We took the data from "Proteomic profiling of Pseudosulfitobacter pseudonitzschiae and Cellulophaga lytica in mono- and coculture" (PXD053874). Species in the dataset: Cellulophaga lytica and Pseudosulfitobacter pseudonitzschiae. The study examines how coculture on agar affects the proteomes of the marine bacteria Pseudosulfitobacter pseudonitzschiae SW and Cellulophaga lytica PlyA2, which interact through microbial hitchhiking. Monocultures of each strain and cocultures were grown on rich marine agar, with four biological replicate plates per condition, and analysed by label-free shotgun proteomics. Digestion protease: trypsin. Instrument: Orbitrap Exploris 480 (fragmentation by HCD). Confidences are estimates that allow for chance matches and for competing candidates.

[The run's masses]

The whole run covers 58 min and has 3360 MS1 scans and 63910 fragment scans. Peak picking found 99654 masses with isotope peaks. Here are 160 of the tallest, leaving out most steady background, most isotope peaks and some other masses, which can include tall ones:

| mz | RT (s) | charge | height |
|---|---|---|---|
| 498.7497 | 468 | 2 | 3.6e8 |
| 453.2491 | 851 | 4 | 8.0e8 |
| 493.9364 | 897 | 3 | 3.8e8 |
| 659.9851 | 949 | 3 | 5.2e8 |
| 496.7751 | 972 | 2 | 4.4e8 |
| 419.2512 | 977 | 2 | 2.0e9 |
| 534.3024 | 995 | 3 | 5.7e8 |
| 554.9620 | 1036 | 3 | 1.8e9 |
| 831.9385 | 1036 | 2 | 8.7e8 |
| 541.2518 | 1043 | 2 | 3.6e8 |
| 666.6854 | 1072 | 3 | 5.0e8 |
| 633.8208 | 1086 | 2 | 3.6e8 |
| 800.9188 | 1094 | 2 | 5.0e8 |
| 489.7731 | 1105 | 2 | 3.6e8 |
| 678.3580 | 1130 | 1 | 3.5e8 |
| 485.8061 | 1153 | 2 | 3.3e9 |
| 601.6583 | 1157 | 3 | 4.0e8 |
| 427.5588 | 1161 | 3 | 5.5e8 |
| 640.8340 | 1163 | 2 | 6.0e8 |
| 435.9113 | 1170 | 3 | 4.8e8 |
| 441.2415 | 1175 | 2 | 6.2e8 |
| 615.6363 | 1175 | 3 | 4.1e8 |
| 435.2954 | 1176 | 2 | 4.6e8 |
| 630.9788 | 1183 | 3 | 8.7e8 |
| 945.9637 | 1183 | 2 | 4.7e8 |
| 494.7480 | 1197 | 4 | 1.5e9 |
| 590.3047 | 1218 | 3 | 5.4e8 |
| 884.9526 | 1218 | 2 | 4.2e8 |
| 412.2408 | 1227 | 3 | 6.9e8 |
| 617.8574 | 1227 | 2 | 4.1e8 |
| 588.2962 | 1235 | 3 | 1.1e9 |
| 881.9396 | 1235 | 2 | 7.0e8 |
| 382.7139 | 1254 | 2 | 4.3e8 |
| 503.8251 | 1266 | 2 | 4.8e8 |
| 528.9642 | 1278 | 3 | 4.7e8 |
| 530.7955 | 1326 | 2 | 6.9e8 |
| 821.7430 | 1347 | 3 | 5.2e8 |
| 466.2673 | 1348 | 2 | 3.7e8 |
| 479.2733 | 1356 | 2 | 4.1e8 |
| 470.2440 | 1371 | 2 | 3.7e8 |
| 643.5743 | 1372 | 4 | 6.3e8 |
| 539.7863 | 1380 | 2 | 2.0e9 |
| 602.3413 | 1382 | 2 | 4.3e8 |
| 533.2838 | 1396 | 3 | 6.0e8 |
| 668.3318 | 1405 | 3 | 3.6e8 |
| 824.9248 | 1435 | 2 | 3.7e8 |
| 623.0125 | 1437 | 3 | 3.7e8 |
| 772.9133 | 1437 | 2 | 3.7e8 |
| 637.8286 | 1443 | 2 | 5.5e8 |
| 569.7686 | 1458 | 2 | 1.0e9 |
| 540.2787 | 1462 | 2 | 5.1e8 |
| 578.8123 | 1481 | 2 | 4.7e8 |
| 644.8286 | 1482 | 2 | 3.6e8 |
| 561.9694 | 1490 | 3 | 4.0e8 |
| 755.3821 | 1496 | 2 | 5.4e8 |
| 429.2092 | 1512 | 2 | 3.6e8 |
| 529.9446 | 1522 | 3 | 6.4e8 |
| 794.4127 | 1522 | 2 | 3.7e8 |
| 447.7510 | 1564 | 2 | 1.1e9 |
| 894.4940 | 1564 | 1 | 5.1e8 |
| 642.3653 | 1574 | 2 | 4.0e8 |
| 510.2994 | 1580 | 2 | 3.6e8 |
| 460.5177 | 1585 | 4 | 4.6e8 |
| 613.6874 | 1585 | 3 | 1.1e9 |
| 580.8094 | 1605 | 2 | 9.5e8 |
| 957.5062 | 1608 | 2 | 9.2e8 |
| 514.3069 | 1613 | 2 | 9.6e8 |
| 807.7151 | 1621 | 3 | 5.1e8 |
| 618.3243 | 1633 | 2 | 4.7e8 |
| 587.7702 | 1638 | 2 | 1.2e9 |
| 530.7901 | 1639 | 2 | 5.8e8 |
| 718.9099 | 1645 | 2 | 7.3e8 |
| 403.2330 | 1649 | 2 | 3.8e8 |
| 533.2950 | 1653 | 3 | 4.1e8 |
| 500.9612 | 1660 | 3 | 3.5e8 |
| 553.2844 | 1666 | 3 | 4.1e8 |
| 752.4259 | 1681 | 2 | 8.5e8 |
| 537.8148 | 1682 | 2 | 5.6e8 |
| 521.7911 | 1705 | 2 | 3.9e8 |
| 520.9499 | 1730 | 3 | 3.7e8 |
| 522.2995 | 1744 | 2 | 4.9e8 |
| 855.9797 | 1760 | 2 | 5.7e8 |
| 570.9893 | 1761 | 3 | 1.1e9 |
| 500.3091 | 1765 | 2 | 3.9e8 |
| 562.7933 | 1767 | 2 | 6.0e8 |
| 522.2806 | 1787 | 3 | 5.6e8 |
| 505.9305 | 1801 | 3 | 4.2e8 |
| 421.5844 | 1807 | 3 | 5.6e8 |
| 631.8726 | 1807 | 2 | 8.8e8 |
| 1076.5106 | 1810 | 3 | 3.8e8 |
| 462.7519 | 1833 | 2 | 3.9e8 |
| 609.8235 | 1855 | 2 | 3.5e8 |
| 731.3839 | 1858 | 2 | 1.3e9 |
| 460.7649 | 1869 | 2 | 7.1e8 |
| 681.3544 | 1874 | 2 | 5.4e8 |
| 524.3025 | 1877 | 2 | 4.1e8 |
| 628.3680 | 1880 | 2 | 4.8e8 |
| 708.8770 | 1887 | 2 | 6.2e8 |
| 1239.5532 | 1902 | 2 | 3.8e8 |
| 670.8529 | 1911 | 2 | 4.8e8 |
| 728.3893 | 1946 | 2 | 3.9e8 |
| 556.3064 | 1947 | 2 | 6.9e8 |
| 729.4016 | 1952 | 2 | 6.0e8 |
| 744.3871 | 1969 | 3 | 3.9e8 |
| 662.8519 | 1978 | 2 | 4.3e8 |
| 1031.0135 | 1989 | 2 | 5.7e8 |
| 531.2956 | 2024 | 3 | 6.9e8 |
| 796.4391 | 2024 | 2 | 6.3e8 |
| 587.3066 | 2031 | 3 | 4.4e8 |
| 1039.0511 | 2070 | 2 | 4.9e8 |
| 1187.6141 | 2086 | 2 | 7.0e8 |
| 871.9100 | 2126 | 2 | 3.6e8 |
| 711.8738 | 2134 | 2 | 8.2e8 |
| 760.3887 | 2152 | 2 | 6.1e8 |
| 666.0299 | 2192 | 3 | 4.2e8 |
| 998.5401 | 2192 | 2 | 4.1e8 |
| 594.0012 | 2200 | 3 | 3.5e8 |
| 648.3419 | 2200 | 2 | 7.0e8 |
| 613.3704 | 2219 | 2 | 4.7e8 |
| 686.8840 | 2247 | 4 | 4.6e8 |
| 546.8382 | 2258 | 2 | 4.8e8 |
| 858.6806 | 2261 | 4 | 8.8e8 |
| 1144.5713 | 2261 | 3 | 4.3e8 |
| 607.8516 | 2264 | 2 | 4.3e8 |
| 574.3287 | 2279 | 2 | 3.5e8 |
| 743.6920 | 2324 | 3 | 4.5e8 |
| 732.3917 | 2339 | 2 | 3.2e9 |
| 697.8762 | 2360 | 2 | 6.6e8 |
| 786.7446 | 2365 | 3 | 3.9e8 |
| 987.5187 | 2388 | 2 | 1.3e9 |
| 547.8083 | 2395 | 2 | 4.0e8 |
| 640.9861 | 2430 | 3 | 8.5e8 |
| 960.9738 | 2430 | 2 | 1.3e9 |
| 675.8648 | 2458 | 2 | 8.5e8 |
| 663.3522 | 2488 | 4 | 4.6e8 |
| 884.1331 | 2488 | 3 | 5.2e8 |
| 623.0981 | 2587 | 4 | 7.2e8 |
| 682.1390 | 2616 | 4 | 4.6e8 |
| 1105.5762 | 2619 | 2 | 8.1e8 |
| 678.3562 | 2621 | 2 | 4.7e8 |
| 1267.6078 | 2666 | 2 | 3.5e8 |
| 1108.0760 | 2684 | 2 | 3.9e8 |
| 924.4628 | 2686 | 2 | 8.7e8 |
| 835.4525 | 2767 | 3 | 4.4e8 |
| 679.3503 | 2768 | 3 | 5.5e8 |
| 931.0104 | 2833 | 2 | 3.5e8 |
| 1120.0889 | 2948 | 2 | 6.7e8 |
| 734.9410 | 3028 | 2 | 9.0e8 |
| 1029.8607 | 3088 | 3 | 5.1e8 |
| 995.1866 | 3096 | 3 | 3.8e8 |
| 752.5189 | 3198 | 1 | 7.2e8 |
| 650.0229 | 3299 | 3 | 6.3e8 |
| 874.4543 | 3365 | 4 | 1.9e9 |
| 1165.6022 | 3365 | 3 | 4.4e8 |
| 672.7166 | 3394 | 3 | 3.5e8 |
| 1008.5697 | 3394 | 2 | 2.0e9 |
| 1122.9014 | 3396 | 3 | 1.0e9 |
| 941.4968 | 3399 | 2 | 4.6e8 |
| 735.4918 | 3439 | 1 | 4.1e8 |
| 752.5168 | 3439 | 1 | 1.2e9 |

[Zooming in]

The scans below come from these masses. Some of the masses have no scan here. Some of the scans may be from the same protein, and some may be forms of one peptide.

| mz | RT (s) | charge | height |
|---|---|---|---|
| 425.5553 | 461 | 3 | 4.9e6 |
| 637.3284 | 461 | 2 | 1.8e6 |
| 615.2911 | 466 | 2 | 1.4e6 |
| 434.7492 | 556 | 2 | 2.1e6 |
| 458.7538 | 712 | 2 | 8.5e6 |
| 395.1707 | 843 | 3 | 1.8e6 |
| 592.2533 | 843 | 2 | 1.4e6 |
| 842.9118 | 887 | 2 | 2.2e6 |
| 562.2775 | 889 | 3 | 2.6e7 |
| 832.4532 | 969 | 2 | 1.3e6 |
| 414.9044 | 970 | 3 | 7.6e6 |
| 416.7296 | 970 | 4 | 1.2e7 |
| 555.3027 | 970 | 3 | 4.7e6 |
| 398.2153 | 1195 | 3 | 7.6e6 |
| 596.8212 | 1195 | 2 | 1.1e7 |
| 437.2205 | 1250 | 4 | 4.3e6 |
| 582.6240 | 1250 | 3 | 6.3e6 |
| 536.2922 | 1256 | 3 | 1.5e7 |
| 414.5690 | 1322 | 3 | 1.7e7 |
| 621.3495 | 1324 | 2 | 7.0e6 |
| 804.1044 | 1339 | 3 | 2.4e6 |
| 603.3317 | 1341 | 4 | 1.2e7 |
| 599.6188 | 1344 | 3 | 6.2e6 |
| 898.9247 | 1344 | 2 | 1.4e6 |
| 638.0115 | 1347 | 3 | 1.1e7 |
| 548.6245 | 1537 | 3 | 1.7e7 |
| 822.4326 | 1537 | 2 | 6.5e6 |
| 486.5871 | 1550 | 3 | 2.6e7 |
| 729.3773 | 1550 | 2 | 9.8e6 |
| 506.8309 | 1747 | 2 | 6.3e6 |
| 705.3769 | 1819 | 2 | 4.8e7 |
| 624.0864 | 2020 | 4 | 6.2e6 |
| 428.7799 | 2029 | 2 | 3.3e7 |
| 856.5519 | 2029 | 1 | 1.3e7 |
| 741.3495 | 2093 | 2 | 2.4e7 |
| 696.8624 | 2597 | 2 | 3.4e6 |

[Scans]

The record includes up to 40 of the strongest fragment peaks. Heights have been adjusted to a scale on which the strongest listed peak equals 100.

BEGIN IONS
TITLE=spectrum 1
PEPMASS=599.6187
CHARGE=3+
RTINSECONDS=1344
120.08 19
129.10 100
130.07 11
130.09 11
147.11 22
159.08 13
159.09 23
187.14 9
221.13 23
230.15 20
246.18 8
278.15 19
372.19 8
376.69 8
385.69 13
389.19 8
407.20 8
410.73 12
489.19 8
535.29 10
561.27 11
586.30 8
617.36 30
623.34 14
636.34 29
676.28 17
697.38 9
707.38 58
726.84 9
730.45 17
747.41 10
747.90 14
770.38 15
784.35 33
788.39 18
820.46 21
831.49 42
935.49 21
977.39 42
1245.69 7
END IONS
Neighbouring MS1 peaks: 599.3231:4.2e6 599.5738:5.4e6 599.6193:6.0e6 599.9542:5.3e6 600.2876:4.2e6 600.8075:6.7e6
Best hit: TKDSEDWDIATKEMK
Match confidence: 99%
Identified fragments: {"129.10": "y1-H2O", "130.09": "y1-NH3", "147.11": "y1", "159.09": "imm W", "230.15": "b2", "278.15": "y2", "389.19": "y3-H2O", "407.20": "y3", "410.73": "y7++", "489.19": "b8++", "535.29": "y4", "636.34": "y5", "676.28": "b6", "707.38": "y6", "726.84": "y12++", "784.35": "y13++", "820.46": "y7", "935.49": "y8", "977.39": "b8"}

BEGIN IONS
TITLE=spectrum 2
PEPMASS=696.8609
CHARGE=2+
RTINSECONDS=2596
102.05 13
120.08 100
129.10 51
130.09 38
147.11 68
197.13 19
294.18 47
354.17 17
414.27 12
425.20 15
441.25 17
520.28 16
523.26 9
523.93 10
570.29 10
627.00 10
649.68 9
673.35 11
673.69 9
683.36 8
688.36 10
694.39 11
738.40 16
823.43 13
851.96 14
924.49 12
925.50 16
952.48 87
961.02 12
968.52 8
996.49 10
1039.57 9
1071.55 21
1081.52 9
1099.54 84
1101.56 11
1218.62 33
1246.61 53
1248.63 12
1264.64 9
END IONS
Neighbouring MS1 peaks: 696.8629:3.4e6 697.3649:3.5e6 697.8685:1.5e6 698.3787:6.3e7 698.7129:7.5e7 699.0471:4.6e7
Best hit: [Gln->pyro-Glu]-QIEALREEFFK
Match confidence: 99%
Identified fragments: {"102.05": "imm E", "120.08": "imm F", "129.10": "y1-H2O", "130.09": "y1-NH3", "147.11": "y1", "197.13": "a2", "294.18": "y2", "354.17": "b3", "425.20": "b4", "441.25": "y3", "520.28": "y8++", "570.29": "y4", "694.39": "b6", "823.43": "b7", "952.48": "b8", "968.52": "y7", "1039.57": "y8", "1071.55": "a9", "1081.52": "b9-H2O", "1099.54": "b9", "1218.62": "a10", "1246.61": "b10"}

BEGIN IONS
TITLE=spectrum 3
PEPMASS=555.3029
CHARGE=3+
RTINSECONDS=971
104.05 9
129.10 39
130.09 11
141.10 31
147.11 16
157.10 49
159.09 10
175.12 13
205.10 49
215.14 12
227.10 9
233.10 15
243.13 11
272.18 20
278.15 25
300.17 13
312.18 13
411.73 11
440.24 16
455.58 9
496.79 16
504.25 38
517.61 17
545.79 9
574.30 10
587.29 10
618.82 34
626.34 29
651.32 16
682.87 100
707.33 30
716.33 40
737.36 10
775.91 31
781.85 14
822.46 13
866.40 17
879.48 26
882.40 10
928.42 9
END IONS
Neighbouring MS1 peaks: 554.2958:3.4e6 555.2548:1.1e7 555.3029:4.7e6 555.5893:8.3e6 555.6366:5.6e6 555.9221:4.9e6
Best hit: IWKEDIGPVGKEHR
Match confidence: 99%
Identified fragments: {"129.10": "internal-VG-CO", "157.10": "internal-VG", "159.09": "imm W", "175.12": "y1", "272.18": "a2", "300.17": "b2", "312.18": "y2", "411.73": "y7++", "440.24": "y8++", "455.58": "y12+++", "496.79": "y9++", "517.61": "y13+++", "545.79": "y10-NH3++", "618.82": "y11++", "626.34": "y5", "682.87": "y12++", "775.91": "y13++", "822.46": "y7", "879.48": "y8"}

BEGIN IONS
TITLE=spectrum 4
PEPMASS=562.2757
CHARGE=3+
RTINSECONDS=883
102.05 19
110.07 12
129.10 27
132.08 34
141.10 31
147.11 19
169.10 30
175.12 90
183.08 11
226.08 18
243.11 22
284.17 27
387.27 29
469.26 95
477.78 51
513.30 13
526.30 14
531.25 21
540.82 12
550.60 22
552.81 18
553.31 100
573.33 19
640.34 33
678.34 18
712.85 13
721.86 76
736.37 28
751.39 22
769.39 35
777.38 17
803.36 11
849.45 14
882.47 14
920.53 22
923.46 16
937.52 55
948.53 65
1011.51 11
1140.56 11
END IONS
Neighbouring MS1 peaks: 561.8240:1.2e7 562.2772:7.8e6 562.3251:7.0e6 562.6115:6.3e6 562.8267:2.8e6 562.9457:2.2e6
Best hit: NQSSKEELENLEHK
Match confidence: 99%
Identified fragments: {"102.05": "imm E", "110.07": "imm H", "129.10": "y1-H2O", "147.11": "y1", "226.08": "b2-NH3", "243.11": "b2", "284.17": "y2", "526.30": "y4", "640.34": "y5", "678.34": "y11++", "712.85": "y12-H2O++", "721.86": "y12++", "769.39": "y6", "777.38": "y13-NH3++", "803.36": "b7", "882.47": "y7", "1011.51": "y8", "1140.56": "y9"}

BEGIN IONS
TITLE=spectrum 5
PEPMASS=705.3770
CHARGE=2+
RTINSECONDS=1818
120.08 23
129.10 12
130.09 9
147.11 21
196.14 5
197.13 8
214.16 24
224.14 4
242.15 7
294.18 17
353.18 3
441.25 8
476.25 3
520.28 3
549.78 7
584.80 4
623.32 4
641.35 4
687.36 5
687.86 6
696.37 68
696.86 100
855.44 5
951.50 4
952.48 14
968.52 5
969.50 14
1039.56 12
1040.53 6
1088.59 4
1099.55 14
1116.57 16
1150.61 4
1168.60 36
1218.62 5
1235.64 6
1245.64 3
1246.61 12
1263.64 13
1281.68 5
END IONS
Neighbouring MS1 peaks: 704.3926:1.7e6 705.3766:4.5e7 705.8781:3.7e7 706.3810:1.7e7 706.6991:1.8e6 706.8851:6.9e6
Relative to scan 2, the neutral mass is about 17.03 Da heavier. Shared peaks include scan 2's y1, y2, y3, y7, y8 and y8++. Moved by the same mass: scan 2's b8 to 969.50, b9 to 1116.57, b10 to 1263.64.
Best hit: QIEALREEFFK
Match confidence: 99%
Identified fragments: {"120.08": "imm F", "129.10": "y1-H2O", "130.09": "y1-NH3", "147.11": "y1", "214.16": "a2", "224.14": "b2-H2O", "242.15": "b2", "294.18": "y2", "353.18": "b3-H2O", "441.25": "y3", "476.25": "b8-H2O++", "520.28": "y8++", "549.78": "b9-H2O++", "584.80": "y9++", "623.32": "b10-H2O++", "641.35": "y10++", "696.37": "prec-H2O++", "696.86": "prec-NH3++", "855.44": "y6", "951.50": "b8-H2O", "952.48": "b8-NH3", "968.52": "y7", "969.50": "b8", "1039.56": "y8", "1099.55": "b9-NH3", "1116.57": "b9", "1168.60": "y9", "1235.64": "a10", "1246.61": "b10-NH3", "1263.64": "b10", "1281.68": "y10"}

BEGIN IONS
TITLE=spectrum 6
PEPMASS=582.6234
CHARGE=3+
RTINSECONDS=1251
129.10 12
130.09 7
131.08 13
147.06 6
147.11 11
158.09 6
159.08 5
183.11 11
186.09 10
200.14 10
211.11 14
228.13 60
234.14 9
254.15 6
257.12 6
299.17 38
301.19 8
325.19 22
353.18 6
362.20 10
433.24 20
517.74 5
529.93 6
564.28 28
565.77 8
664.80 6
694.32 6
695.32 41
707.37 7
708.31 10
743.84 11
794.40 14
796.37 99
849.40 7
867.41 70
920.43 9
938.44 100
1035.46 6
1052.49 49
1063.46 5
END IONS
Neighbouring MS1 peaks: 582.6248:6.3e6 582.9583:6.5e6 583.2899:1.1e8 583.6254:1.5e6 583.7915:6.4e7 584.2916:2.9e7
Best hit: SAC[+71.0371]NHYFDRLHALK
Match confidence: 90%
Identified fragments: {"129.10": "y1-H2O", "130.09": "y1-NH3", "131.08": "a2", "147.11": "y1", "159.08": "b2", "529.93": "y12+++", "707.37": "y11++", "708.31": "b11++", "743.84": "b12++", "794.40": "y12++"}
Apparently also in the isolation window: INAATMMAQSK (2+, m/z 583.29): b2 228.13, y2 234.14, b3 299.17, y3 362.20, y4 433.24, y5 564.28, y6 695.32, y7 796.37, y8 867.41, y9 938.44, y10 1052.49

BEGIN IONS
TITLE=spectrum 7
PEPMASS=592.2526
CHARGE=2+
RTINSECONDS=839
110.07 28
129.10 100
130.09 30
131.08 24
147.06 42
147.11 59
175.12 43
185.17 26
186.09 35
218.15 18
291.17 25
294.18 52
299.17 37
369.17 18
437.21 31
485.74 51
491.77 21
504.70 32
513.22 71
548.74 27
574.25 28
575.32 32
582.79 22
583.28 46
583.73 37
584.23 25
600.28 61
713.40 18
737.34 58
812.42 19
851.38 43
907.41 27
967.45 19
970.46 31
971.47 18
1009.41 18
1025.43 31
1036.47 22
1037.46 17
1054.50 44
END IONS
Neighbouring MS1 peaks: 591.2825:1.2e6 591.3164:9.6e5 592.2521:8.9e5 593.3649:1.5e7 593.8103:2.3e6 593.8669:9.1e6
Best hit: SAC[+71.0371]NHYFDR
Match confidence: 90%
Identified fragments: {"110.07": "imm H", "131.08": "a2", "175.12": "y1", "369.17": "y5++", "437.21": "y3", "504.70": "y7-NH3++", "513.22": "y7++", "548.74": "y8++", "583.73": "prec-NH3++", "584.23": "b5", "600.28": "y4", "737.34": "y5", "851.38": "y6", "1025.43": "y7"}

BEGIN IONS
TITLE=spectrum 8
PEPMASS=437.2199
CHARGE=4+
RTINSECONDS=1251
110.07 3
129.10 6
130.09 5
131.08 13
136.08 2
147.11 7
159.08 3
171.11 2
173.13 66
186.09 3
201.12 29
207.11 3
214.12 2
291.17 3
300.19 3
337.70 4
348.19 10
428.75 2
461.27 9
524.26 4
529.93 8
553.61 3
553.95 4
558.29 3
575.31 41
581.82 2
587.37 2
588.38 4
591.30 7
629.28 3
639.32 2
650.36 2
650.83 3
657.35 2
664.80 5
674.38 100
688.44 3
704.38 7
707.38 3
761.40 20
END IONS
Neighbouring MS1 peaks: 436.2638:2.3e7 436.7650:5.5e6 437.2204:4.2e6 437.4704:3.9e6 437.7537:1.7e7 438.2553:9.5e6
The same neutral mass as scan 6, in a different charge state and at about the same time. Shared peaks include scan 6's b2, y1, y11++ and y12+++.
Best hit: SAC[+71.0371]NHYFDRLHALK
Match confidence: 90%
Identified fragments: {"110.07": "imm H", "129.10": "y1-H2O", "130.09": "y1-NH3", "131.08": "a2", "136.08": "imm Y", "147.11": "y1", "159.08": "b2", "529.93": "y12+++", "553.61": "y13+++", "553.95": "y13+++ M+1", "581.82": "y9++", "650.36": "y10++", "707.38": "y11++"}

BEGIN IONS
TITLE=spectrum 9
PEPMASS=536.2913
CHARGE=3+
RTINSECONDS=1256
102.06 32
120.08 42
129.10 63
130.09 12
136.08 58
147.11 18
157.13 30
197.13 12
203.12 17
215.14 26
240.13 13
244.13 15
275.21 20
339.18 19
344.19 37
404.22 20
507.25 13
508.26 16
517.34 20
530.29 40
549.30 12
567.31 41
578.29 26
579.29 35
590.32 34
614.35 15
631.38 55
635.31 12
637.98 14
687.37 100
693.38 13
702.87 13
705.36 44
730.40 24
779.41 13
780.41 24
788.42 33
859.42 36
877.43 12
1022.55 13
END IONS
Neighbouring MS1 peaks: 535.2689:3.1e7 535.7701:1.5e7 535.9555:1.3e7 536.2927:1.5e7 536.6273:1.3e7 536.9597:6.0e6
Best hit: ELDKVYEVNLEKK
Match confidence: 90%
Identified fragments: {"102.06": "a1", "129.10": "y1-H2O", "130.09": "y1-NH3", "136.08": "imm Y", "147.11": "y1", "215.14": "a2", "275.21": "y2", "517.34": "y4", "530.29": "prec-H2O+++", "567.31": "b5-H2O", "614.35": "y5-NH3", "631.38": "y5", "859.42": "b7-H2O", "877.43": "b7", "1022.55": "y8"}

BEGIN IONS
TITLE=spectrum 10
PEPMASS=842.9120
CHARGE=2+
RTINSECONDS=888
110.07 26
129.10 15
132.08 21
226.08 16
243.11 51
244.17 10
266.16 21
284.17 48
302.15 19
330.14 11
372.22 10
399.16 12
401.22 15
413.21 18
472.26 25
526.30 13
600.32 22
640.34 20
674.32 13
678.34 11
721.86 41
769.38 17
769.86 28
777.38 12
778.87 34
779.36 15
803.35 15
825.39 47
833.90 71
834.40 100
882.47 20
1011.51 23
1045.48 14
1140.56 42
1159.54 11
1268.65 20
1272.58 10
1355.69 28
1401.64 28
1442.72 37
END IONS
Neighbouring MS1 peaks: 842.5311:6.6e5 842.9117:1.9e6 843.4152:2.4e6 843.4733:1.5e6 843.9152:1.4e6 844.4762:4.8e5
Same neutral mass as scan 4, at another charge and at about the same time. Shared peaks include that scan's y4, y5, y6, y7, y8, y9, y11++ and y12++.
Best hit: NQSSKEELENLEHK
Match confidence: 99%
Identified fragments: {"110.07": "imm H", "129.10": "y1-H2O", "226.08": "b2-NH3", "243.11": "b2", "266.16": "y2-H2O", "284.17": "y2", "330.14": "b3", "399.16": "b4-H2O", "413.21": "y3", "526.30": "y4", "640.34": "y5", "674.32": "b6", "678.34": "y11++", "721.86": "y12++", "769.38": "y6", "769.86": "b13++", "777.38": "y13-NH3++", "803.35": "b7", "833.90": "prec-H2O++", "834.40": "prec-NH3++", "882.47": "y7", "1011.51": "y8", "1045.48": "b9", "1140.56": "y9", "1159.54": "b10", "1268.65": "y10", "1355.69": "y11", "1401.64": "b12", "1442.72": "y12"}

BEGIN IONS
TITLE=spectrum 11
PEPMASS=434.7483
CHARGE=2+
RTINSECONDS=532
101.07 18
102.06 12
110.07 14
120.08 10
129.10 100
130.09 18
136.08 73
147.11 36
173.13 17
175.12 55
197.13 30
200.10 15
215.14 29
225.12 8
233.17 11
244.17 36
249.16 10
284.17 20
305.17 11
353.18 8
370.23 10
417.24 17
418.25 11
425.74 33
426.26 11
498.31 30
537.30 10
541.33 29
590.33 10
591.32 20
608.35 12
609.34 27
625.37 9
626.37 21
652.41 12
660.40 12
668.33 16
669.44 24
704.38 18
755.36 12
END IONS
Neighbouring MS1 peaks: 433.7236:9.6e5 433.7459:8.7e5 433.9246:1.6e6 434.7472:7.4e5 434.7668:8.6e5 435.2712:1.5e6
Best hit: ELQTLHK
Match confidence: 99%
Identified fragments: {"101.07": "imm Q", "102.06": "a1", "110.07": "imm H", "129.10": "y1-H2O", "130.09": "y1-NH3", "147.11": "y1", "215.14": "a2", "225.12": "b2-H2O", "284.17": "y2", "305.17": "y5-NH3++", "353.18": "b3-H2O", "370.23": "y6++", "425.74": "prec-H2O++", "498.31": "y4", "608.35": "y5-H2O", "609.34": "y5-NH3", "626.37": "y5", "704.38": "b6-H2O"}

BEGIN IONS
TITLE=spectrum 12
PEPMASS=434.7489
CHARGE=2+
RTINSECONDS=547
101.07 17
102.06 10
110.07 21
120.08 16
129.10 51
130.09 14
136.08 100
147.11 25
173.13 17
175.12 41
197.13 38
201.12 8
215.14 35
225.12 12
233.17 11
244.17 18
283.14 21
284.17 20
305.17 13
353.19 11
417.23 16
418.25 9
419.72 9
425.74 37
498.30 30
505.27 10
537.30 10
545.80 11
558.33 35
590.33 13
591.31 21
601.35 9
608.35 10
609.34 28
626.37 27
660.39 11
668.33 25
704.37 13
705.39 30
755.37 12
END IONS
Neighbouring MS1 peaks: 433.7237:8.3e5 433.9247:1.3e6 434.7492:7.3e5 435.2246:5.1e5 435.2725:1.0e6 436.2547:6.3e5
Same precursor as scan 11 and at about the same time. Recurring here: that scan's y1, y2, y4 and y5.
Best hit: ELQTLHK
Match confidence: 99%
Identified fragments: {"101.07": "imm Q", "102.06": "a1", "110.07": "imm H", "129.10": "y1-H2O", "130.09": "y1-NH3", "147.11": "y1", "215.14": "a2", "225.12": "b2-H2O", "284.17": "y2", "305.17": "y5-NH3++", "425.74": "prec-H2O++", "498.30": "y4", "608.35": "y5-H2O", "609.34": "y5-NH3", "626.37": "y5", "704.37": "b6-H2O"}

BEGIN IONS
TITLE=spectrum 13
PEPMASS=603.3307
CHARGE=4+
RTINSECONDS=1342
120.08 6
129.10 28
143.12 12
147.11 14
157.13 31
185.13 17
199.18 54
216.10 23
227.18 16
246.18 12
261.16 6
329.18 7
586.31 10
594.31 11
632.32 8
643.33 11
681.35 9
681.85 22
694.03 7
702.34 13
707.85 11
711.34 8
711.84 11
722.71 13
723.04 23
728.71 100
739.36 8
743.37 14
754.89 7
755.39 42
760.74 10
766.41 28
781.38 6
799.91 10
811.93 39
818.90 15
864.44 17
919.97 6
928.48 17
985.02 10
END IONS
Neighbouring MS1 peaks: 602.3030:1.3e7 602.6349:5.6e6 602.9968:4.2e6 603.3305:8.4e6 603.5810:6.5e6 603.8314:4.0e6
Best hit: IISQIKEIAENTSSNHKELQK
Match confidence: 99%
Identified fragments: {"129.10": "y1-H2O", "147.11": "y1", "157.13": "internal-IA-CO", "185.13": "internal-IA", "199.18": "a2", "216.10": "internal-SQ", "227.18": "b2", "329.18": "internal-ISQ", "586.31": "y10++", "643.33": "y11++", "707.85": "y12++", "728.71": "y19+++", "743.37": "y13++", "766.41": "y20+++", "799.91": "y14++", "864.44": "y15++", "919.97": "y16-NH3++", "928.48": "y16++", "985.02": "y17++"}

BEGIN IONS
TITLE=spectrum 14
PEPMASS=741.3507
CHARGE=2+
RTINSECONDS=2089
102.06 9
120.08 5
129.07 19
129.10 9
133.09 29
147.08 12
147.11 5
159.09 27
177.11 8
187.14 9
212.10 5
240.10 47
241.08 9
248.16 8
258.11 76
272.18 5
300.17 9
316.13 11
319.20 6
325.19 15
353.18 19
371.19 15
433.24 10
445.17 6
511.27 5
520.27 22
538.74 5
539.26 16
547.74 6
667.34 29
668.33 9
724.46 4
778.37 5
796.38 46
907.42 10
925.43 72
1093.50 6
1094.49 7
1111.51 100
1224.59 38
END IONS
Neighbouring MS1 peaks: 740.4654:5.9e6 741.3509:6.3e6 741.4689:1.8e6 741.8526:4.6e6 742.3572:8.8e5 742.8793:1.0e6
Best hit: EQIWEEFSNATK
Match confidence: 99%
Identified fragments: {"102.06": "a1", "120.08": "imm F", "129.10": "y1-H2O", "147.11": "y1", "159.09": "imm W", "240.10": "b2-H2O", "241.08": "b2-NH3", "248.16": "y2", "258.11": "b2", "272.18": "internal-IW-CO", "300.17": "internal-IW", "316.13": "internal-WE", "319.20": "y3", "353.18": "b3-H2O", "371.19": "b3", "433.24": "y4", "445.17": "internal-WEE", "520.27": "y5", "539.26": "b4-H2O", "547.74": "y9-NH3++", "667.34": "y6", "778.37": "y7-H2O", "796.38": "y7", "907.42": "y8-H2O", "925.43": "y8", "1093.50": "y9-H2O", "1094.49": "y9-NH3", "1111.51": "y9", "1224.59": "y10"}

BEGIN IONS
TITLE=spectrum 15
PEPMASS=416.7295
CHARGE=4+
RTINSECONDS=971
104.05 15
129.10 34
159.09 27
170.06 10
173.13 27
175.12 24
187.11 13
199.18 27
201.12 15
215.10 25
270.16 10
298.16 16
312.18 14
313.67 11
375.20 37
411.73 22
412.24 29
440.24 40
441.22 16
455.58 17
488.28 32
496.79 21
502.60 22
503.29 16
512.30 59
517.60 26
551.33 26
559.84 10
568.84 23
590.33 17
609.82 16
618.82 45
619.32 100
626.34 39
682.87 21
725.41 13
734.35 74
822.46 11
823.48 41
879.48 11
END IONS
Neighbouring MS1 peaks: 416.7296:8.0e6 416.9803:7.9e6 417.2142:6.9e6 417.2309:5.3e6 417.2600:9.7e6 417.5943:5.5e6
Same neutral mass as scan 3, in a different charge state and at about the same time. Recurring here: scan 3's y7++, y8, y8++, y9++, y11++, y12++, y12+++ and y13+++.
Best hit: IWKEDIGPVGKEHR
Match confidence: 99%
Identified fragments: {"159.09": "imm W", "175.12": "y1", "312.18": "y2", "313.67": "y5++", "411.73": "y7++", "440.24": "y8++", "441.22": "y3", "455.58": "y12+++", "496.79": "y9++", "517.60": "y13+++", "609.82": "y11-H2O++", "618.82": "y11++", "626.34": "y5", "682.87": "y12++", "725.41": "y6", "822.46": "y7", "879.48": "y8"}
Apparently also in the isolation window: VDMIAER (2+, m/z 417.21): b2 215.10, y3 375.20, y4 488.28, y5 619.32, y6 734.35

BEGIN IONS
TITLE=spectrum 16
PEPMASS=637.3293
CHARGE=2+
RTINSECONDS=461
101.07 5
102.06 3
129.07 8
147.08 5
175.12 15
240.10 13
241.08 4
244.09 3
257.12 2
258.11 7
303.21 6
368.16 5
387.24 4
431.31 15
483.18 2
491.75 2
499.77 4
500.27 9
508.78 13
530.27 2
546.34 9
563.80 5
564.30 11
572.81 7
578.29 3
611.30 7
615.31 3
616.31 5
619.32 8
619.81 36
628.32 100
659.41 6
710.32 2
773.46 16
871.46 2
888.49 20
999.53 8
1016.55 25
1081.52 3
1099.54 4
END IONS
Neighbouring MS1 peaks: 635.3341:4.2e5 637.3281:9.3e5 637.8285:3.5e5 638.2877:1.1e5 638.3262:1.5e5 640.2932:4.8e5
Best hit: EQQDNLDKKR
Match confidence: 99%
Identified fragments: {"101.07": "imm Q", "102.06": "a1", "175.12": "y1", "240.10": "b2-H2O", "241.08": "b2-NH3", "244.09": "internal-QD", "257.12": "internal-QQ", "258.11": "b2", "303.21": "y2", "368.16": "b3-H2O", "387.24": "y6++", "431.31": "y3", "483.18": "b4-H2O", "499.77": "y8-H2O++", "500.27": "y8-NH3++", "508.78": "y8++", "546.34": "y4", "563.80": "y9-H2O++", "564.30": "y9-NH3++", "572.81": "y9++", "628.32": "prec-H2O++", "710.32": "b6-H2O", "773.46": "y6", "871.46": "y7-NH3", "888.49": "y7", "999.53": "y8-NH3", "1016.55": "y8", "1081.52": "b9-H2O", "1099.54": "b9"}

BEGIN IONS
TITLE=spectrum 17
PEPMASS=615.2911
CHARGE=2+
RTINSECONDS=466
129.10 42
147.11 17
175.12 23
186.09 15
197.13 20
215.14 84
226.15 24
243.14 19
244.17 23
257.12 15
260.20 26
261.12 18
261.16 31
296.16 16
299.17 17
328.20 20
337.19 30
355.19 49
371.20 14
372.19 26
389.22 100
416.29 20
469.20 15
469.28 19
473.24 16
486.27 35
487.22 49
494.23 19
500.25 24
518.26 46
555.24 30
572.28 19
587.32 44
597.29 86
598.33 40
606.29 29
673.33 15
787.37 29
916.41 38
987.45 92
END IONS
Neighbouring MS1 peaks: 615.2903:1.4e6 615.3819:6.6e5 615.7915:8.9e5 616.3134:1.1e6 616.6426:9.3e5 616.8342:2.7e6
Best hit: EIAENTSSNHK
Match confidence: 98%
Identified fragments: {"129.10": "y1-H2O", "147.11": "y1", "215.14": "a2", "243.14": "b2", "296.16": "b3-H2O", "494.23": "y9++", "572.28": "y5", "606.29": "prec-H2O++", "673.33": "y6", "787.37": "y7", "916.41": "y8", "987.45": "y9"}

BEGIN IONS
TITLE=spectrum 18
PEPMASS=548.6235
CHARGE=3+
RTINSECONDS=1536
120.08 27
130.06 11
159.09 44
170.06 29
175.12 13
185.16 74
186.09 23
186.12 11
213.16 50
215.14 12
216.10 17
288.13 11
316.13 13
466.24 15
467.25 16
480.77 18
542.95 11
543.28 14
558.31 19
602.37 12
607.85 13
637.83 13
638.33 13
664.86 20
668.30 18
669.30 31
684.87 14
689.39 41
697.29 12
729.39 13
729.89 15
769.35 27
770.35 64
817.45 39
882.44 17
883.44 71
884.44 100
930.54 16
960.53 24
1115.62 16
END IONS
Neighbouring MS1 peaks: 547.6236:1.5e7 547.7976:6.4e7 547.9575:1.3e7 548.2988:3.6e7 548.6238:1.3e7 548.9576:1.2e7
Best hit: ANALANEPDLNKAFR
Match confidence: 90%
Identified fragments: {"120.08": "imm F", "175.12": "y1", "186.09": "b2", "480.77": "y8++", "542.95": "prec-NH3+++", "543.28": "prec-NH3+++ M+1", "637.83": "y11++", "638.33": "y11++ M+1", "729.89": "y13++", "960.53": "y8"}

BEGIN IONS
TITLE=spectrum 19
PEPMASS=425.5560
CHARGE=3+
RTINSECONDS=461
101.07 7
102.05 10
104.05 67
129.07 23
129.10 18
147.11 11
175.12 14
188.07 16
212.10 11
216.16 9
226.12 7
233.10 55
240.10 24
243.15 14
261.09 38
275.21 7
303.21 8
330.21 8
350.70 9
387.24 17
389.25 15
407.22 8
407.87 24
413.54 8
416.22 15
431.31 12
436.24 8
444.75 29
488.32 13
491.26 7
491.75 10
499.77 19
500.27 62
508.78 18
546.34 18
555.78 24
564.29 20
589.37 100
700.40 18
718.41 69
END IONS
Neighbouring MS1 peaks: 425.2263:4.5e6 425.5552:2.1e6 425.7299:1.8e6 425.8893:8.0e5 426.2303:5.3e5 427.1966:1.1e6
Best hit: EQQDNLDKKR with an M+1 precursor
Match confidence: 99%
Identified fragments: {"101.07": "imm Q", "102.05": "a1", "175.12": "y1", "216.16": "y3++", "240.10": "b2-H2O", "303.21": "y2", "330.21": "y5++", "387.24": "y6++", "431.31": "y3", "436.24": "y7-NH3++", "444.75": "y7++", "499.77": "y8-H2O++", "500.27": "y8-NH3++", "508.78": "y8++", "546.34": "y4", "564.29": "y9-NH3++"}

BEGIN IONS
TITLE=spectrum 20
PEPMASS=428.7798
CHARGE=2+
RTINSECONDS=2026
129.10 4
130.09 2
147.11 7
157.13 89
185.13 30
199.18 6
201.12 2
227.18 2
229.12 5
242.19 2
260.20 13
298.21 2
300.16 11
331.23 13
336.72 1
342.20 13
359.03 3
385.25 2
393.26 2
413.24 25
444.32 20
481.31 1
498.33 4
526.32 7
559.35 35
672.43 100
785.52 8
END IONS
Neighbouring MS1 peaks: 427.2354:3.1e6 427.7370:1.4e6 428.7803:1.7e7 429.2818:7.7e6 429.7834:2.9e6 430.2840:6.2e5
Best hit: ALLDIALK
Match confidence: 99%
Identified fragments: {"129.10": "y1-H2O", "130.09": "y1-NH3", "147.11": "y1", "157.13": "a2", "185.13": "b2", "199.18": "internal-LL-CO", "201.12": "internal-LD-CO", "227.18": "internal-LL", "229.12": "internal-LD", "242.19": "y2-H2O", "260.20": "y2", "298.21": "b3", "300.16": "internal-DIA", "331.23": "y3", "336.72": "y6++", "342.20": "internal-LLD", "385.25": "a4", "393.26": "y7++", "413.24": "b4", "444.32": "y4", "498.33": "a5", "526.32": "b5", "559.35": "y5", "672.43": "y6", "785.52": "y7"}

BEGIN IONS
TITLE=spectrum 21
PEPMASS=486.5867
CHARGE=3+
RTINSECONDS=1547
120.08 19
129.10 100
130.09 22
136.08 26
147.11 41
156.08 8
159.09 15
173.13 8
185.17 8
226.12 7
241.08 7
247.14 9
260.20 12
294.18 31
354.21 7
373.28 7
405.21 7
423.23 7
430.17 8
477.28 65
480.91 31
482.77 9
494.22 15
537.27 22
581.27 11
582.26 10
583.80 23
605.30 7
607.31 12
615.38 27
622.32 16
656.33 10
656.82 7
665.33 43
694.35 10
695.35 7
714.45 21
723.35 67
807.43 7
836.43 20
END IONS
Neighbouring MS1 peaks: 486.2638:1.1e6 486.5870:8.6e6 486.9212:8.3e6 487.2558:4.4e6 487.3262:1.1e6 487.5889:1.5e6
Best hit: KYSDKIWNEFK
Match confidence: 99%
Identified fragments: {"120.08": "imm F", "129.10": "y1-H2O", "130.09": "y1-NH3", "136.08": "imm Y", "147.11": "y1", "159.09": "imm W", "294.18": "y2", "405.21": "y3-H2O", "423.23": "y3", "430.17": "internal-WNE", "480.91": "prec-NH3+++", "482.77": "y7++", "494.22": "b4", "537.27": "y4", "583.80": "y9++", "605.30": "b5-NH3", "622.32": "b5", "656.33": "b10++", "656.82": "y10-NH3++", "665.33": "y10++", "723.35": "y5", "836.43": "y6"}

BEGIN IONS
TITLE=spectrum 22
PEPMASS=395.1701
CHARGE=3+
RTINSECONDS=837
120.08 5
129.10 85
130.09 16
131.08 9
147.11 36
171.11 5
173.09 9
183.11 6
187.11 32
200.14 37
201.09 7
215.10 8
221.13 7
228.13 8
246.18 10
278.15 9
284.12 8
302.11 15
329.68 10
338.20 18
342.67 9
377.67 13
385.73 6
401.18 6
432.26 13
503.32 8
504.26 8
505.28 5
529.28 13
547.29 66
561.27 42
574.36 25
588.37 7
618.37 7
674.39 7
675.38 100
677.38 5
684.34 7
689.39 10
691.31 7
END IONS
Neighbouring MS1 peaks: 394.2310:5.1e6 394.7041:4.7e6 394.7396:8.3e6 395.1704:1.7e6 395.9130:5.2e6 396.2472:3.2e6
Best hit: SAC[+71.0371]NHYFDR
Match confidence: 60%
Identified fragments: {"120.08": "imm F", "131.08": "a2"}

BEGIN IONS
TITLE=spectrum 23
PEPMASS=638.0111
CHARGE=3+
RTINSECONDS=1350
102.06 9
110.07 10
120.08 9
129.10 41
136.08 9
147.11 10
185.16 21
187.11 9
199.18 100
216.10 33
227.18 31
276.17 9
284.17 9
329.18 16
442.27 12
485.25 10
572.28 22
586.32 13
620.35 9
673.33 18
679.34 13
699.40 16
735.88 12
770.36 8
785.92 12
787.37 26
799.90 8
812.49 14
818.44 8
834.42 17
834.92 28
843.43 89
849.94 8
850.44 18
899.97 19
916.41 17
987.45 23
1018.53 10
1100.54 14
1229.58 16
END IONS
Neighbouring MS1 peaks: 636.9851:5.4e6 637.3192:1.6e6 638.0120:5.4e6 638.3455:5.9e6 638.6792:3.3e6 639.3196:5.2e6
Relative to scan 13, the neutral mass is about 498.28 Da lighter. Recurring here: that scan's b2 and y1. Moved by the same mass, divided by the ion's charge: scan 13's y16++ to 679.34 (y12++ here), y17++ to 735.88 (y13++ here).
Best hit: IISQIKEIAENTSSNHK
Match confidence: 99%
Identified fragments: {"102.06": "imm E", "110.07": "imm H", "129.10": "y1-H2O", "147.11": "y1", "199.18": "a2", "216.10": "internal-SQ", "227.18": "b2", "284.17": "y2", "329.18": "internal-ISQ", "442.27": "b4", "485.25": "y4", "572.28": "y5", "620.35": "b11++", "673.33": "y6", "679.34": "y12++", "735.88": "y13++", "787.37": "y7", "799.90": "y14++", "812.49": "b7", "834.42": "y15-H2O++", "834.92": "y15-NH3++", "843.43": "y15++", "899.97": "y16++", "916.41": "y8", "987.45": "y9", "1100.54": "y10", "1229.58": "y11"}

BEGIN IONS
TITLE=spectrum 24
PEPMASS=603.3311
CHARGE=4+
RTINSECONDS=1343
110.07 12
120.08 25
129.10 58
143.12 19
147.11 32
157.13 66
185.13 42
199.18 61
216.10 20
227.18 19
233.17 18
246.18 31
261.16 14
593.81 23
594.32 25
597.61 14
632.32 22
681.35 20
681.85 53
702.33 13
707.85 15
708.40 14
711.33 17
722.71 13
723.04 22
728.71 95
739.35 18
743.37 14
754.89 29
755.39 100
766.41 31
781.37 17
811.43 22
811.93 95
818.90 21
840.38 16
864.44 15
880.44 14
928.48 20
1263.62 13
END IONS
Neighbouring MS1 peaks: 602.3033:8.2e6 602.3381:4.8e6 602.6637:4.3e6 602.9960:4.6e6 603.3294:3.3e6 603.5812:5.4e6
Same precursor as scan 13 and at about the same time. Recurring here: scan 13's b2, y1, y12++, y13++, y15++, y16++, y19+++ and y20+++.
Best hit: IISQIKEIAENTSSNHKELQK
Match confidence: 90%
Identified fragments: {"110.07": "imm H", "129.10": "y1-H2O", "147.11": "y1", "199.18": "a2", "227.18": "b2", "707.85": "y12++", "728.71": "y19+++", "743.37": "y13++", "766.41": "y20+++", "864.44": "y15++", "928.48": "y16++"}

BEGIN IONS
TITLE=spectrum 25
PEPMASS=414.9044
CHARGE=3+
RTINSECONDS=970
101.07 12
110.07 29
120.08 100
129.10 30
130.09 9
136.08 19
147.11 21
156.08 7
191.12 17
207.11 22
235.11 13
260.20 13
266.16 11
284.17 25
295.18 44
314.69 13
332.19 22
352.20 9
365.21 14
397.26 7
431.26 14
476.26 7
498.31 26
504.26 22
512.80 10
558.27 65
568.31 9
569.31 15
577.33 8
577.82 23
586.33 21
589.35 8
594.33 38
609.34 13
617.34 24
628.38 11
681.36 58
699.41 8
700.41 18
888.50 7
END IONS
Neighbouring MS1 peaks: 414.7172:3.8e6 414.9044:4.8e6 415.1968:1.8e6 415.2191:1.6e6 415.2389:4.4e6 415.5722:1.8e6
Compared with scan 12, the neutral mass is about 374.21 Da heavier. Shared peaks include scan 12's y1, y2 and y4.
Best hit: AFRELQTLHK
Match confidence: 99%
Identified fragments: {"101.07": "imm Q", "110.07": "imm H", "120.08": "imm F", "129.10": "y1-H2O", "130.09": "y1-NH3", "147.11": "y1", "191.12": "a2", "266.16": "y2-H2O", "284.17": "y2", "352.20": "internal-TLH", "476.26": "a4", "498.31": "y4", "504.26": "b4", "512.80": "y8++", "577.33": "y9-H2O++", "577.82": "y9-NH3++", "586.33": "y9++", "589.35": "a5", "609.34": "y5-NH3", "617.34": "b5"}

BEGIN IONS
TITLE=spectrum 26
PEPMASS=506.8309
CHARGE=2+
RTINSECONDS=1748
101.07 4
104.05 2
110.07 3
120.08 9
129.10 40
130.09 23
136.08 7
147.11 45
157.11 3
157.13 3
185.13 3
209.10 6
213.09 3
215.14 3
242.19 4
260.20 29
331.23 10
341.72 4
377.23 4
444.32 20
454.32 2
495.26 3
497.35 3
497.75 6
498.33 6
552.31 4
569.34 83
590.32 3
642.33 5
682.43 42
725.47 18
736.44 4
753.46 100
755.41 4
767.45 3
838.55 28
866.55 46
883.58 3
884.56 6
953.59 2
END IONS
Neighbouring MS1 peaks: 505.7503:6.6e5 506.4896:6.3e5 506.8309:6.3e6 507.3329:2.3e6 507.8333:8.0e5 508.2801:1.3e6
Compared with scan 20, the neutral mass is about 156.10 Da heavier. The peaks in common include scan 20's y1, y2, y3 and y4. Moved by the same mass: that scan's b3 to 454.32 (b4 here), b4 to 569.34 (b5 here), b5 to 682.43 (b6 here).
Best hit: RALLDIALK
Match confidence: 99%
Identified fragments: {"129.10": "y1-H2O", "130.09": "y1-NH3", "147.11": "y1", "157.13": "internal-AL-CO", "185.13": "internal-AL", "242.19": "y2-H2O", "260.20": "y2", "331.23": "y3", "341.72": "b6++", "377.23": "b7++", "444.32": "y4", "454.32": "b4", "552.31": "b5-NH3", "569.34": "b5", "682.43": "b6", "725.47": "a7", "736.44": "b7-NH3", "753.46": "b7", "838.55": "a8", "866.55": "b8"}

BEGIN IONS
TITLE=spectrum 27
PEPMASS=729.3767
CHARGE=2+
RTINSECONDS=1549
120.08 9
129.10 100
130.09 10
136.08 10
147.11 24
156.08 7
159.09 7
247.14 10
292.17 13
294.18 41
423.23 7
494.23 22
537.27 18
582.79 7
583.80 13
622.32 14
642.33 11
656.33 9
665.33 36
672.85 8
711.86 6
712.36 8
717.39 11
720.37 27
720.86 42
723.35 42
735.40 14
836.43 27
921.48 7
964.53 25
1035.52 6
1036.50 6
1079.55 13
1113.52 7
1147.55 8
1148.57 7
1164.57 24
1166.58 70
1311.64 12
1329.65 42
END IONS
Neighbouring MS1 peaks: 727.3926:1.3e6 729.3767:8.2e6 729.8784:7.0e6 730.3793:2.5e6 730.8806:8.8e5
The same neutral mass as scan 21, at another charge and at about the same time. Recurring here: that scan's y1, y2, y3, y4, y5, y6, y9++ and y10++.
Best hit: KYSDKIWNEFK
Match confidence: 99%
Identified fragments: {"120.08": "imm F", "129.10": "y1-H2O", "130.09": "y1-NH3", "136.08": "imm Y", "147.11": "y1", "159.09": "imm W", "292.17": "b2", "294.18": "y2", "423.23": "y3", "494.23": "b4", "537.27": "y4", "582.79": "b9++", "583.80": "y9++", "622.32": "b5", "656.33": "b10++", "665.33": "y10++", "717.39": "b6-H2O", "720.37": "prec-H2O++", "720.86": "prec-NH3++", "723.35": "y5", "735.40": "b6", "836.43": "y6", "921.48": "b7", "964.53": "y7", "1035.52": "b8", "1079.55": "y8", "1148.57": "y9-H2O", "1164.57": "b9", "1166.58": "y9", "1311.64": "b10", "1329.65": "y10"}

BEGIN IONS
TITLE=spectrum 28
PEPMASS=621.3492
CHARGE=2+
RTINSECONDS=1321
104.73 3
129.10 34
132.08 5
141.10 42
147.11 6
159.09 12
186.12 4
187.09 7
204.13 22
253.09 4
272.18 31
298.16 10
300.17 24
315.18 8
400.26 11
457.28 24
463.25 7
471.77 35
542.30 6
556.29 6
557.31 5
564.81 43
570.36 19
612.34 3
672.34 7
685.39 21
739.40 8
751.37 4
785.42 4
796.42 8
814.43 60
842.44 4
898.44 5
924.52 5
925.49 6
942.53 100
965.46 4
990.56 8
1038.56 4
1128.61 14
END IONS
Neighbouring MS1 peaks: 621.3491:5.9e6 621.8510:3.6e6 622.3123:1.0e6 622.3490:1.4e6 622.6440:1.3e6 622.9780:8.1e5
Compared with scan 3, this peptide measures about 422.20 Da lighter. Shared peaks include scan 3's b2. Shifted by that mass, divided by the ion's charge: scan 3's y5 to 204.13 (y2 here), y7 to 400.26 (y4 here), y8 to 457.28 (y5 here), y12++ to 471.77 (y9++ here), y13++ to 564.81 (y10++ here).
Best hit: IWKEDIGPVGK
Match confidence: 99%
Identified fragments: {"129.10": "y1-H2O", "147.11": "y1", "159.09": "imm W", "186.12": "y2-H2O", "204.13": "y2", "272.18": "a2", "300.17": "b2", "315.18": "internal-WK", "400.26": "y4", "457.28": "y5", "463.25": "y9-NH3++", "471.77": "y9++", "556.29": "y10-NH3++", "557.31": "b4", "564.81": "y10++", "570.36": "y6", "612.34": "prec-H2O++", "672.34": "b5", "685.39": "y7", "785.42": "b6", "796.42": "y8-H2O", "814.43": "y8", "842.44": "b7", "924.52": "y9-H2O", "942.53": "y9", "1038.56": "b9", "1128.61": "y10"}

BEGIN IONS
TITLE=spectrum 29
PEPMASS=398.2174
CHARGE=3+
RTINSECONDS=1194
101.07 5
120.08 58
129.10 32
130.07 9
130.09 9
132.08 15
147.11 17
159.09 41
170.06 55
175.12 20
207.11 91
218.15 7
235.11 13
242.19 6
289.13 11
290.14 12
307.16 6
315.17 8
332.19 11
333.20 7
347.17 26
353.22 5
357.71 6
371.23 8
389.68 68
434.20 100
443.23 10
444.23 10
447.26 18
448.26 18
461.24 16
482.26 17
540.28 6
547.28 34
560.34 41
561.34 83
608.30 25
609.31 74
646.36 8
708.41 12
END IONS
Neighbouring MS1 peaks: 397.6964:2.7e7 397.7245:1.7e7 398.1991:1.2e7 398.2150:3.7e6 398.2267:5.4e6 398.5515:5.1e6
Best hit: LKEFQLSGDR
Match confidence: 99%
Identified fragments: {"101.07": "imm Q", "120.08": "imm F", "175.12": "y1", "242.19": "b2", "315.17": "b5-NH3++", "347.17": "y3", "353.22": "b3-H2O", "371.23": "b3", "434.20": "y4", "540.28": "y9++", "547.28": "y5", "646.36": "b5"}

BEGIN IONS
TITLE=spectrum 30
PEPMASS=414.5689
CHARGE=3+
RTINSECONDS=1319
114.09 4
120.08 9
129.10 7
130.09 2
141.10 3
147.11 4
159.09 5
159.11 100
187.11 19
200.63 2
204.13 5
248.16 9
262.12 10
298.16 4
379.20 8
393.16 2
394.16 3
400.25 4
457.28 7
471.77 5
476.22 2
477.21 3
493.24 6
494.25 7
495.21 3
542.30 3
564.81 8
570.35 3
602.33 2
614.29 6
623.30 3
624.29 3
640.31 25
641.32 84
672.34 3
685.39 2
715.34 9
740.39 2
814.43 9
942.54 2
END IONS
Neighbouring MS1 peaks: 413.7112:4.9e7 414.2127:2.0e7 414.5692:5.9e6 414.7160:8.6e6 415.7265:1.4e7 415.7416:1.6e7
The same neutral mass as scan 28, in a different charge state and at about the same time. Recurring here: scan 28's y2, y4, y5, y7, y8, y9, y9++ and y10++.
Best hit: IWKEDIGPVGK
Match confidence: 99%
Identified fragments: {"129.10": "y1-H2O", "130.09": "y1-NH3", "147.11": "y1", "159.09": "imm W", "187.11": "y2-NH3", "200.63": "y4++", "204.13": "y2", "400.25": "y4", "457.28": "y5", "471.77": "y9++", "564.81": "y10++", "672.34": "b5", "685.39": "y7", "814.43": "y8", "942.54": "y9"}

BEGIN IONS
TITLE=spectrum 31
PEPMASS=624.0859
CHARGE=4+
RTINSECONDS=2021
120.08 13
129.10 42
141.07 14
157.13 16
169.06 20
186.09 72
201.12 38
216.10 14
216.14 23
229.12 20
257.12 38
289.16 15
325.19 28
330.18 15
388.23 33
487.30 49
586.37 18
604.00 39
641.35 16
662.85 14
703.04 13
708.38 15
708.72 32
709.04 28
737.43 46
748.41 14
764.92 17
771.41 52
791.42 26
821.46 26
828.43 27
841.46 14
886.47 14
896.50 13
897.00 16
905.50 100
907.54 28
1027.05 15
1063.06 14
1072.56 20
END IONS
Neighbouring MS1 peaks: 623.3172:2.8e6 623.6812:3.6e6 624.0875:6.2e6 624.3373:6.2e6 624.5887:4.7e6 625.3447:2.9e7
Best hit: ANALANEPDLNKAFRELQTLHK
Match confidence: 60%
Identified fragments: {"120.08": "imm F", "129.10": "y1-H2O", "169.06": "b2-NH3", "186.09": "b2", "257.12": "b3", "604.00": "y15+++", "708.72": "y18+++", "896.50": "y15-H2O++", "897.00": "y15-H2O++ M+1", "905.50": "y15++", "1027.05": "y17++"}
Apparently also in the isolation window: EVILDKVWGNEVVVGGR (3+, m/z 623.68): b2 229.12, y3 289.16, y4 388.23, y5 487.30, y6 586.37, y9 886.47, y10 1072.56

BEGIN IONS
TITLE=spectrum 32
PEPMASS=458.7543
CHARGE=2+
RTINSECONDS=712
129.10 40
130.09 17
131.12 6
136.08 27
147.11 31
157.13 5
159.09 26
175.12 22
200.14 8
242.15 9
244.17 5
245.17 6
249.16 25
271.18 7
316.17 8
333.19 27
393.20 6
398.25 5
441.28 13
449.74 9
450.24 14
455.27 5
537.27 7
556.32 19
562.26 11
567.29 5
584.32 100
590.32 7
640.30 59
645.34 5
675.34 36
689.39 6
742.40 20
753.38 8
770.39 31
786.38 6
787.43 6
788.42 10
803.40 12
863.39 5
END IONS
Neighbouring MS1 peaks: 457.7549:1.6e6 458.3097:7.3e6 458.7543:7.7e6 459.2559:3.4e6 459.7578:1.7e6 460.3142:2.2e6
Best hit: RIQGEWK
Match confidence: 99%
Identified fragments: {"129.10": "y1-H2O", "130.09": "y1-NH3", "147.11": "y1", "159.09": "imm W", "242.15": "internal-IQ", "316.17": "y2-NH3", "333.19": "y2", "398.25": "b3", "450.24": "prec-NH3++", "455.27": "b4", "556.32": "a5", "567.29": "b5-NH3", "584.32": "b5", "742.40": "a6", "770.39": "b6"}

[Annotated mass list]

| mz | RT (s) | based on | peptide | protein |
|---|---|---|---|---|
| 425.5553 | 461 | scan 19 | EQQDNLDKKR with an M+1 precursor | Chromosome segregation protein (F0RHF9) |
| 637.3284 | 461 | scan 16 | EQQDNLDKKR | Chromosome segregation protein (F0RHF9) |
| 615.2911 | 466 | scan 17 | EIAENTSSNHK | Chromosome segregation protein (F0RHF9) |
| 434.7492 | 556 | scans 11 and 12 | ELQTLHK | Chromosome segregation protein (F0RHF9) |
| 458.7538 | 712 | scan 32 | RIQGEWK | Chromosome segregation protein (F0RHF9) |
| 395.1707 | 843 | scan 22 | SAC[+71.0371]NHYFDR (uncertain) | Chromosome segregation protein (F0RHF9), if the peptide is right |
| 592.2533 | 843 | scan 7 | SAC[+71.0371]NHYFDR | Chromosome segregation protein (F0RHF9) |
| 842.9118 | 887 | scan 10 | NQSSKEELENLEHK | Chromosome segregation protein (F0RHF9) |
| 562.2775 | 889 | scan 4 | NQSSKEELENLEHK | Chromosome segregation protein (F0RHF9) |
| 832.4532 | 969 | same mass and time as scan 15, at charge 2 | IWKEDIGPVGKEHR | Chromosome segregation protein (F0RHF9) |
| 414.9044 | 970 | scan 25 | AFRELQTLHK | Chromosome segregation protein (F0RHF9) |
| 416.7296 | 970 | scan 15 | IWKEDIGPVGKEHR | Chromosome segregation protein (F0RHF9) |
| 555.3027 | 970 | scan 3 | IWKEDIGPVGKEHR | Chromosome segregation protein (F0RHF9) |
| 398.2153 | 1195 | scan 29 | LKEFQLSGDR | Chromosome segregation protein (F0RHF9) |
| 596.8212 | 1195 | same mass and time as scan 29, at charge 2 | LKEFQLSGDR | Chromosome segregation protein (F0RHF9) |
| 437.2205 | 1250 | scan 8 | SAC[+71.0371]NHYFDRLHALK | Chromosome segregation protein (F0RHF9) |
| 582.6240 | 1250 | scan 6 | SAC[+71.0371]NHYFDRLHALK | Chromosome segregation protein (F0RHF9) |
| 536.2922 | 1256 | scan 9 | ELDKVYEVNLEKK | Chromosome segregation protein (F0RHF9) |
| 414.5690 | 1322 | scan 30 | IWKEDIGPVGK | Chromosome segregation protein (F0RHF9) |
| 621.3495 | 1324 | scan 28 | IWKEDIGPVGK | Chromosome segregation protein (F0RHF9) |
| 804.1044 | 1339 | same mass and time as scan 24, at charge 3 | IISQIKEIAENTSSNHKELQK | Chromosome segregation protein (F0RHF9) |
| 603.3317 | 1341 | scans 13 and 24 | IISQIKEIAENTSSNHKELQK | Chromosome segregation protein (F0RHF9) |
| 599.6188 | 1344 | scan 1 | TKDSEDWDIATKEMK | Chromosome segregation protein (F0RHF9) |
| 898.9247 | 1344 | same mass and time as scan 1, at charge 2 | TKDSEDWDIATKEMK | Chromosome segregation protein (F0RHF9) |
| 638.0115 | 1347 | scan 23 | IISQIKEIAENTSSNHK | Chromosome segregation protein (F0RHF9) |
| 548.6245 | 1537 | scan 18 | ANALANEPDLNKAFR | Chromosome segregation protein (F0RHF9) |
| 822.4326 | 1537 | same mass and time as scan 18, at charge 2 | ANALANEPDLNKAFR | Chromosome segregation protein (F0RHF9) |
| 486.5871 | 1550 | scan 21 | KYSDKIWNEFK | Chromosome segregation protein (F0RHF9) |
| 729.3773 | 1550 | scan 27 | KYSDKIWNEFK | Chromosome segregation protein (F0RHF9) |
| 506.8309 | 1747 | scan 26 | RALLDIALK | Chromosome segregation protein (F0RHF9) |
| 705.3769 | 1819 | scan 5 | QIEALREEFFK | Chromosome segregation protein (F0RHF9) |
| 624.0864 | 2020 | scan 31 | ANALANEPDLNKAFRELQTLHK (uncertain) | Chromosome segregation protein (F0RHF9), if the peptide is right |
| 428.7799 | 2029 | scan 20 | ALLDIALK | Chromosome segregation protein (F0RHF9) |
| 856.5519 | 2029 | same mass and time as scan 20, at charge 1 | ALLDIALK | Chromosome segregation protein (F0RHF9) |
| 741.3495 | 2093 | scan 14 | EQIWEEFSNATK | Chromosome segregation protein (F0RHF9) |
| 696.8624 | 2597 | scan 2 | [Gln->pyro-Glu]-QIEALREEFFK | Chromosome segregation protein (F0RHF9) |

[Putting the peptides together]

- Scans 1, 2, 3, 4, 5, 6, 7, 8, 9, 10, 11, 12, 13, 14, 15, 16, 17, 18, 19, 20, 21, 23, 24, 25, 26, 27, 28, 29, 30 and 32: 21 peptides of Chromosome segregation protein (Celly_2408, F0RHF9). These scans cover residues 285-332, 344-356, 359-379, 383-393, 430-469, 477-515 and 522-531 of its 682 residues. Scans 22 and 31 may belong here too.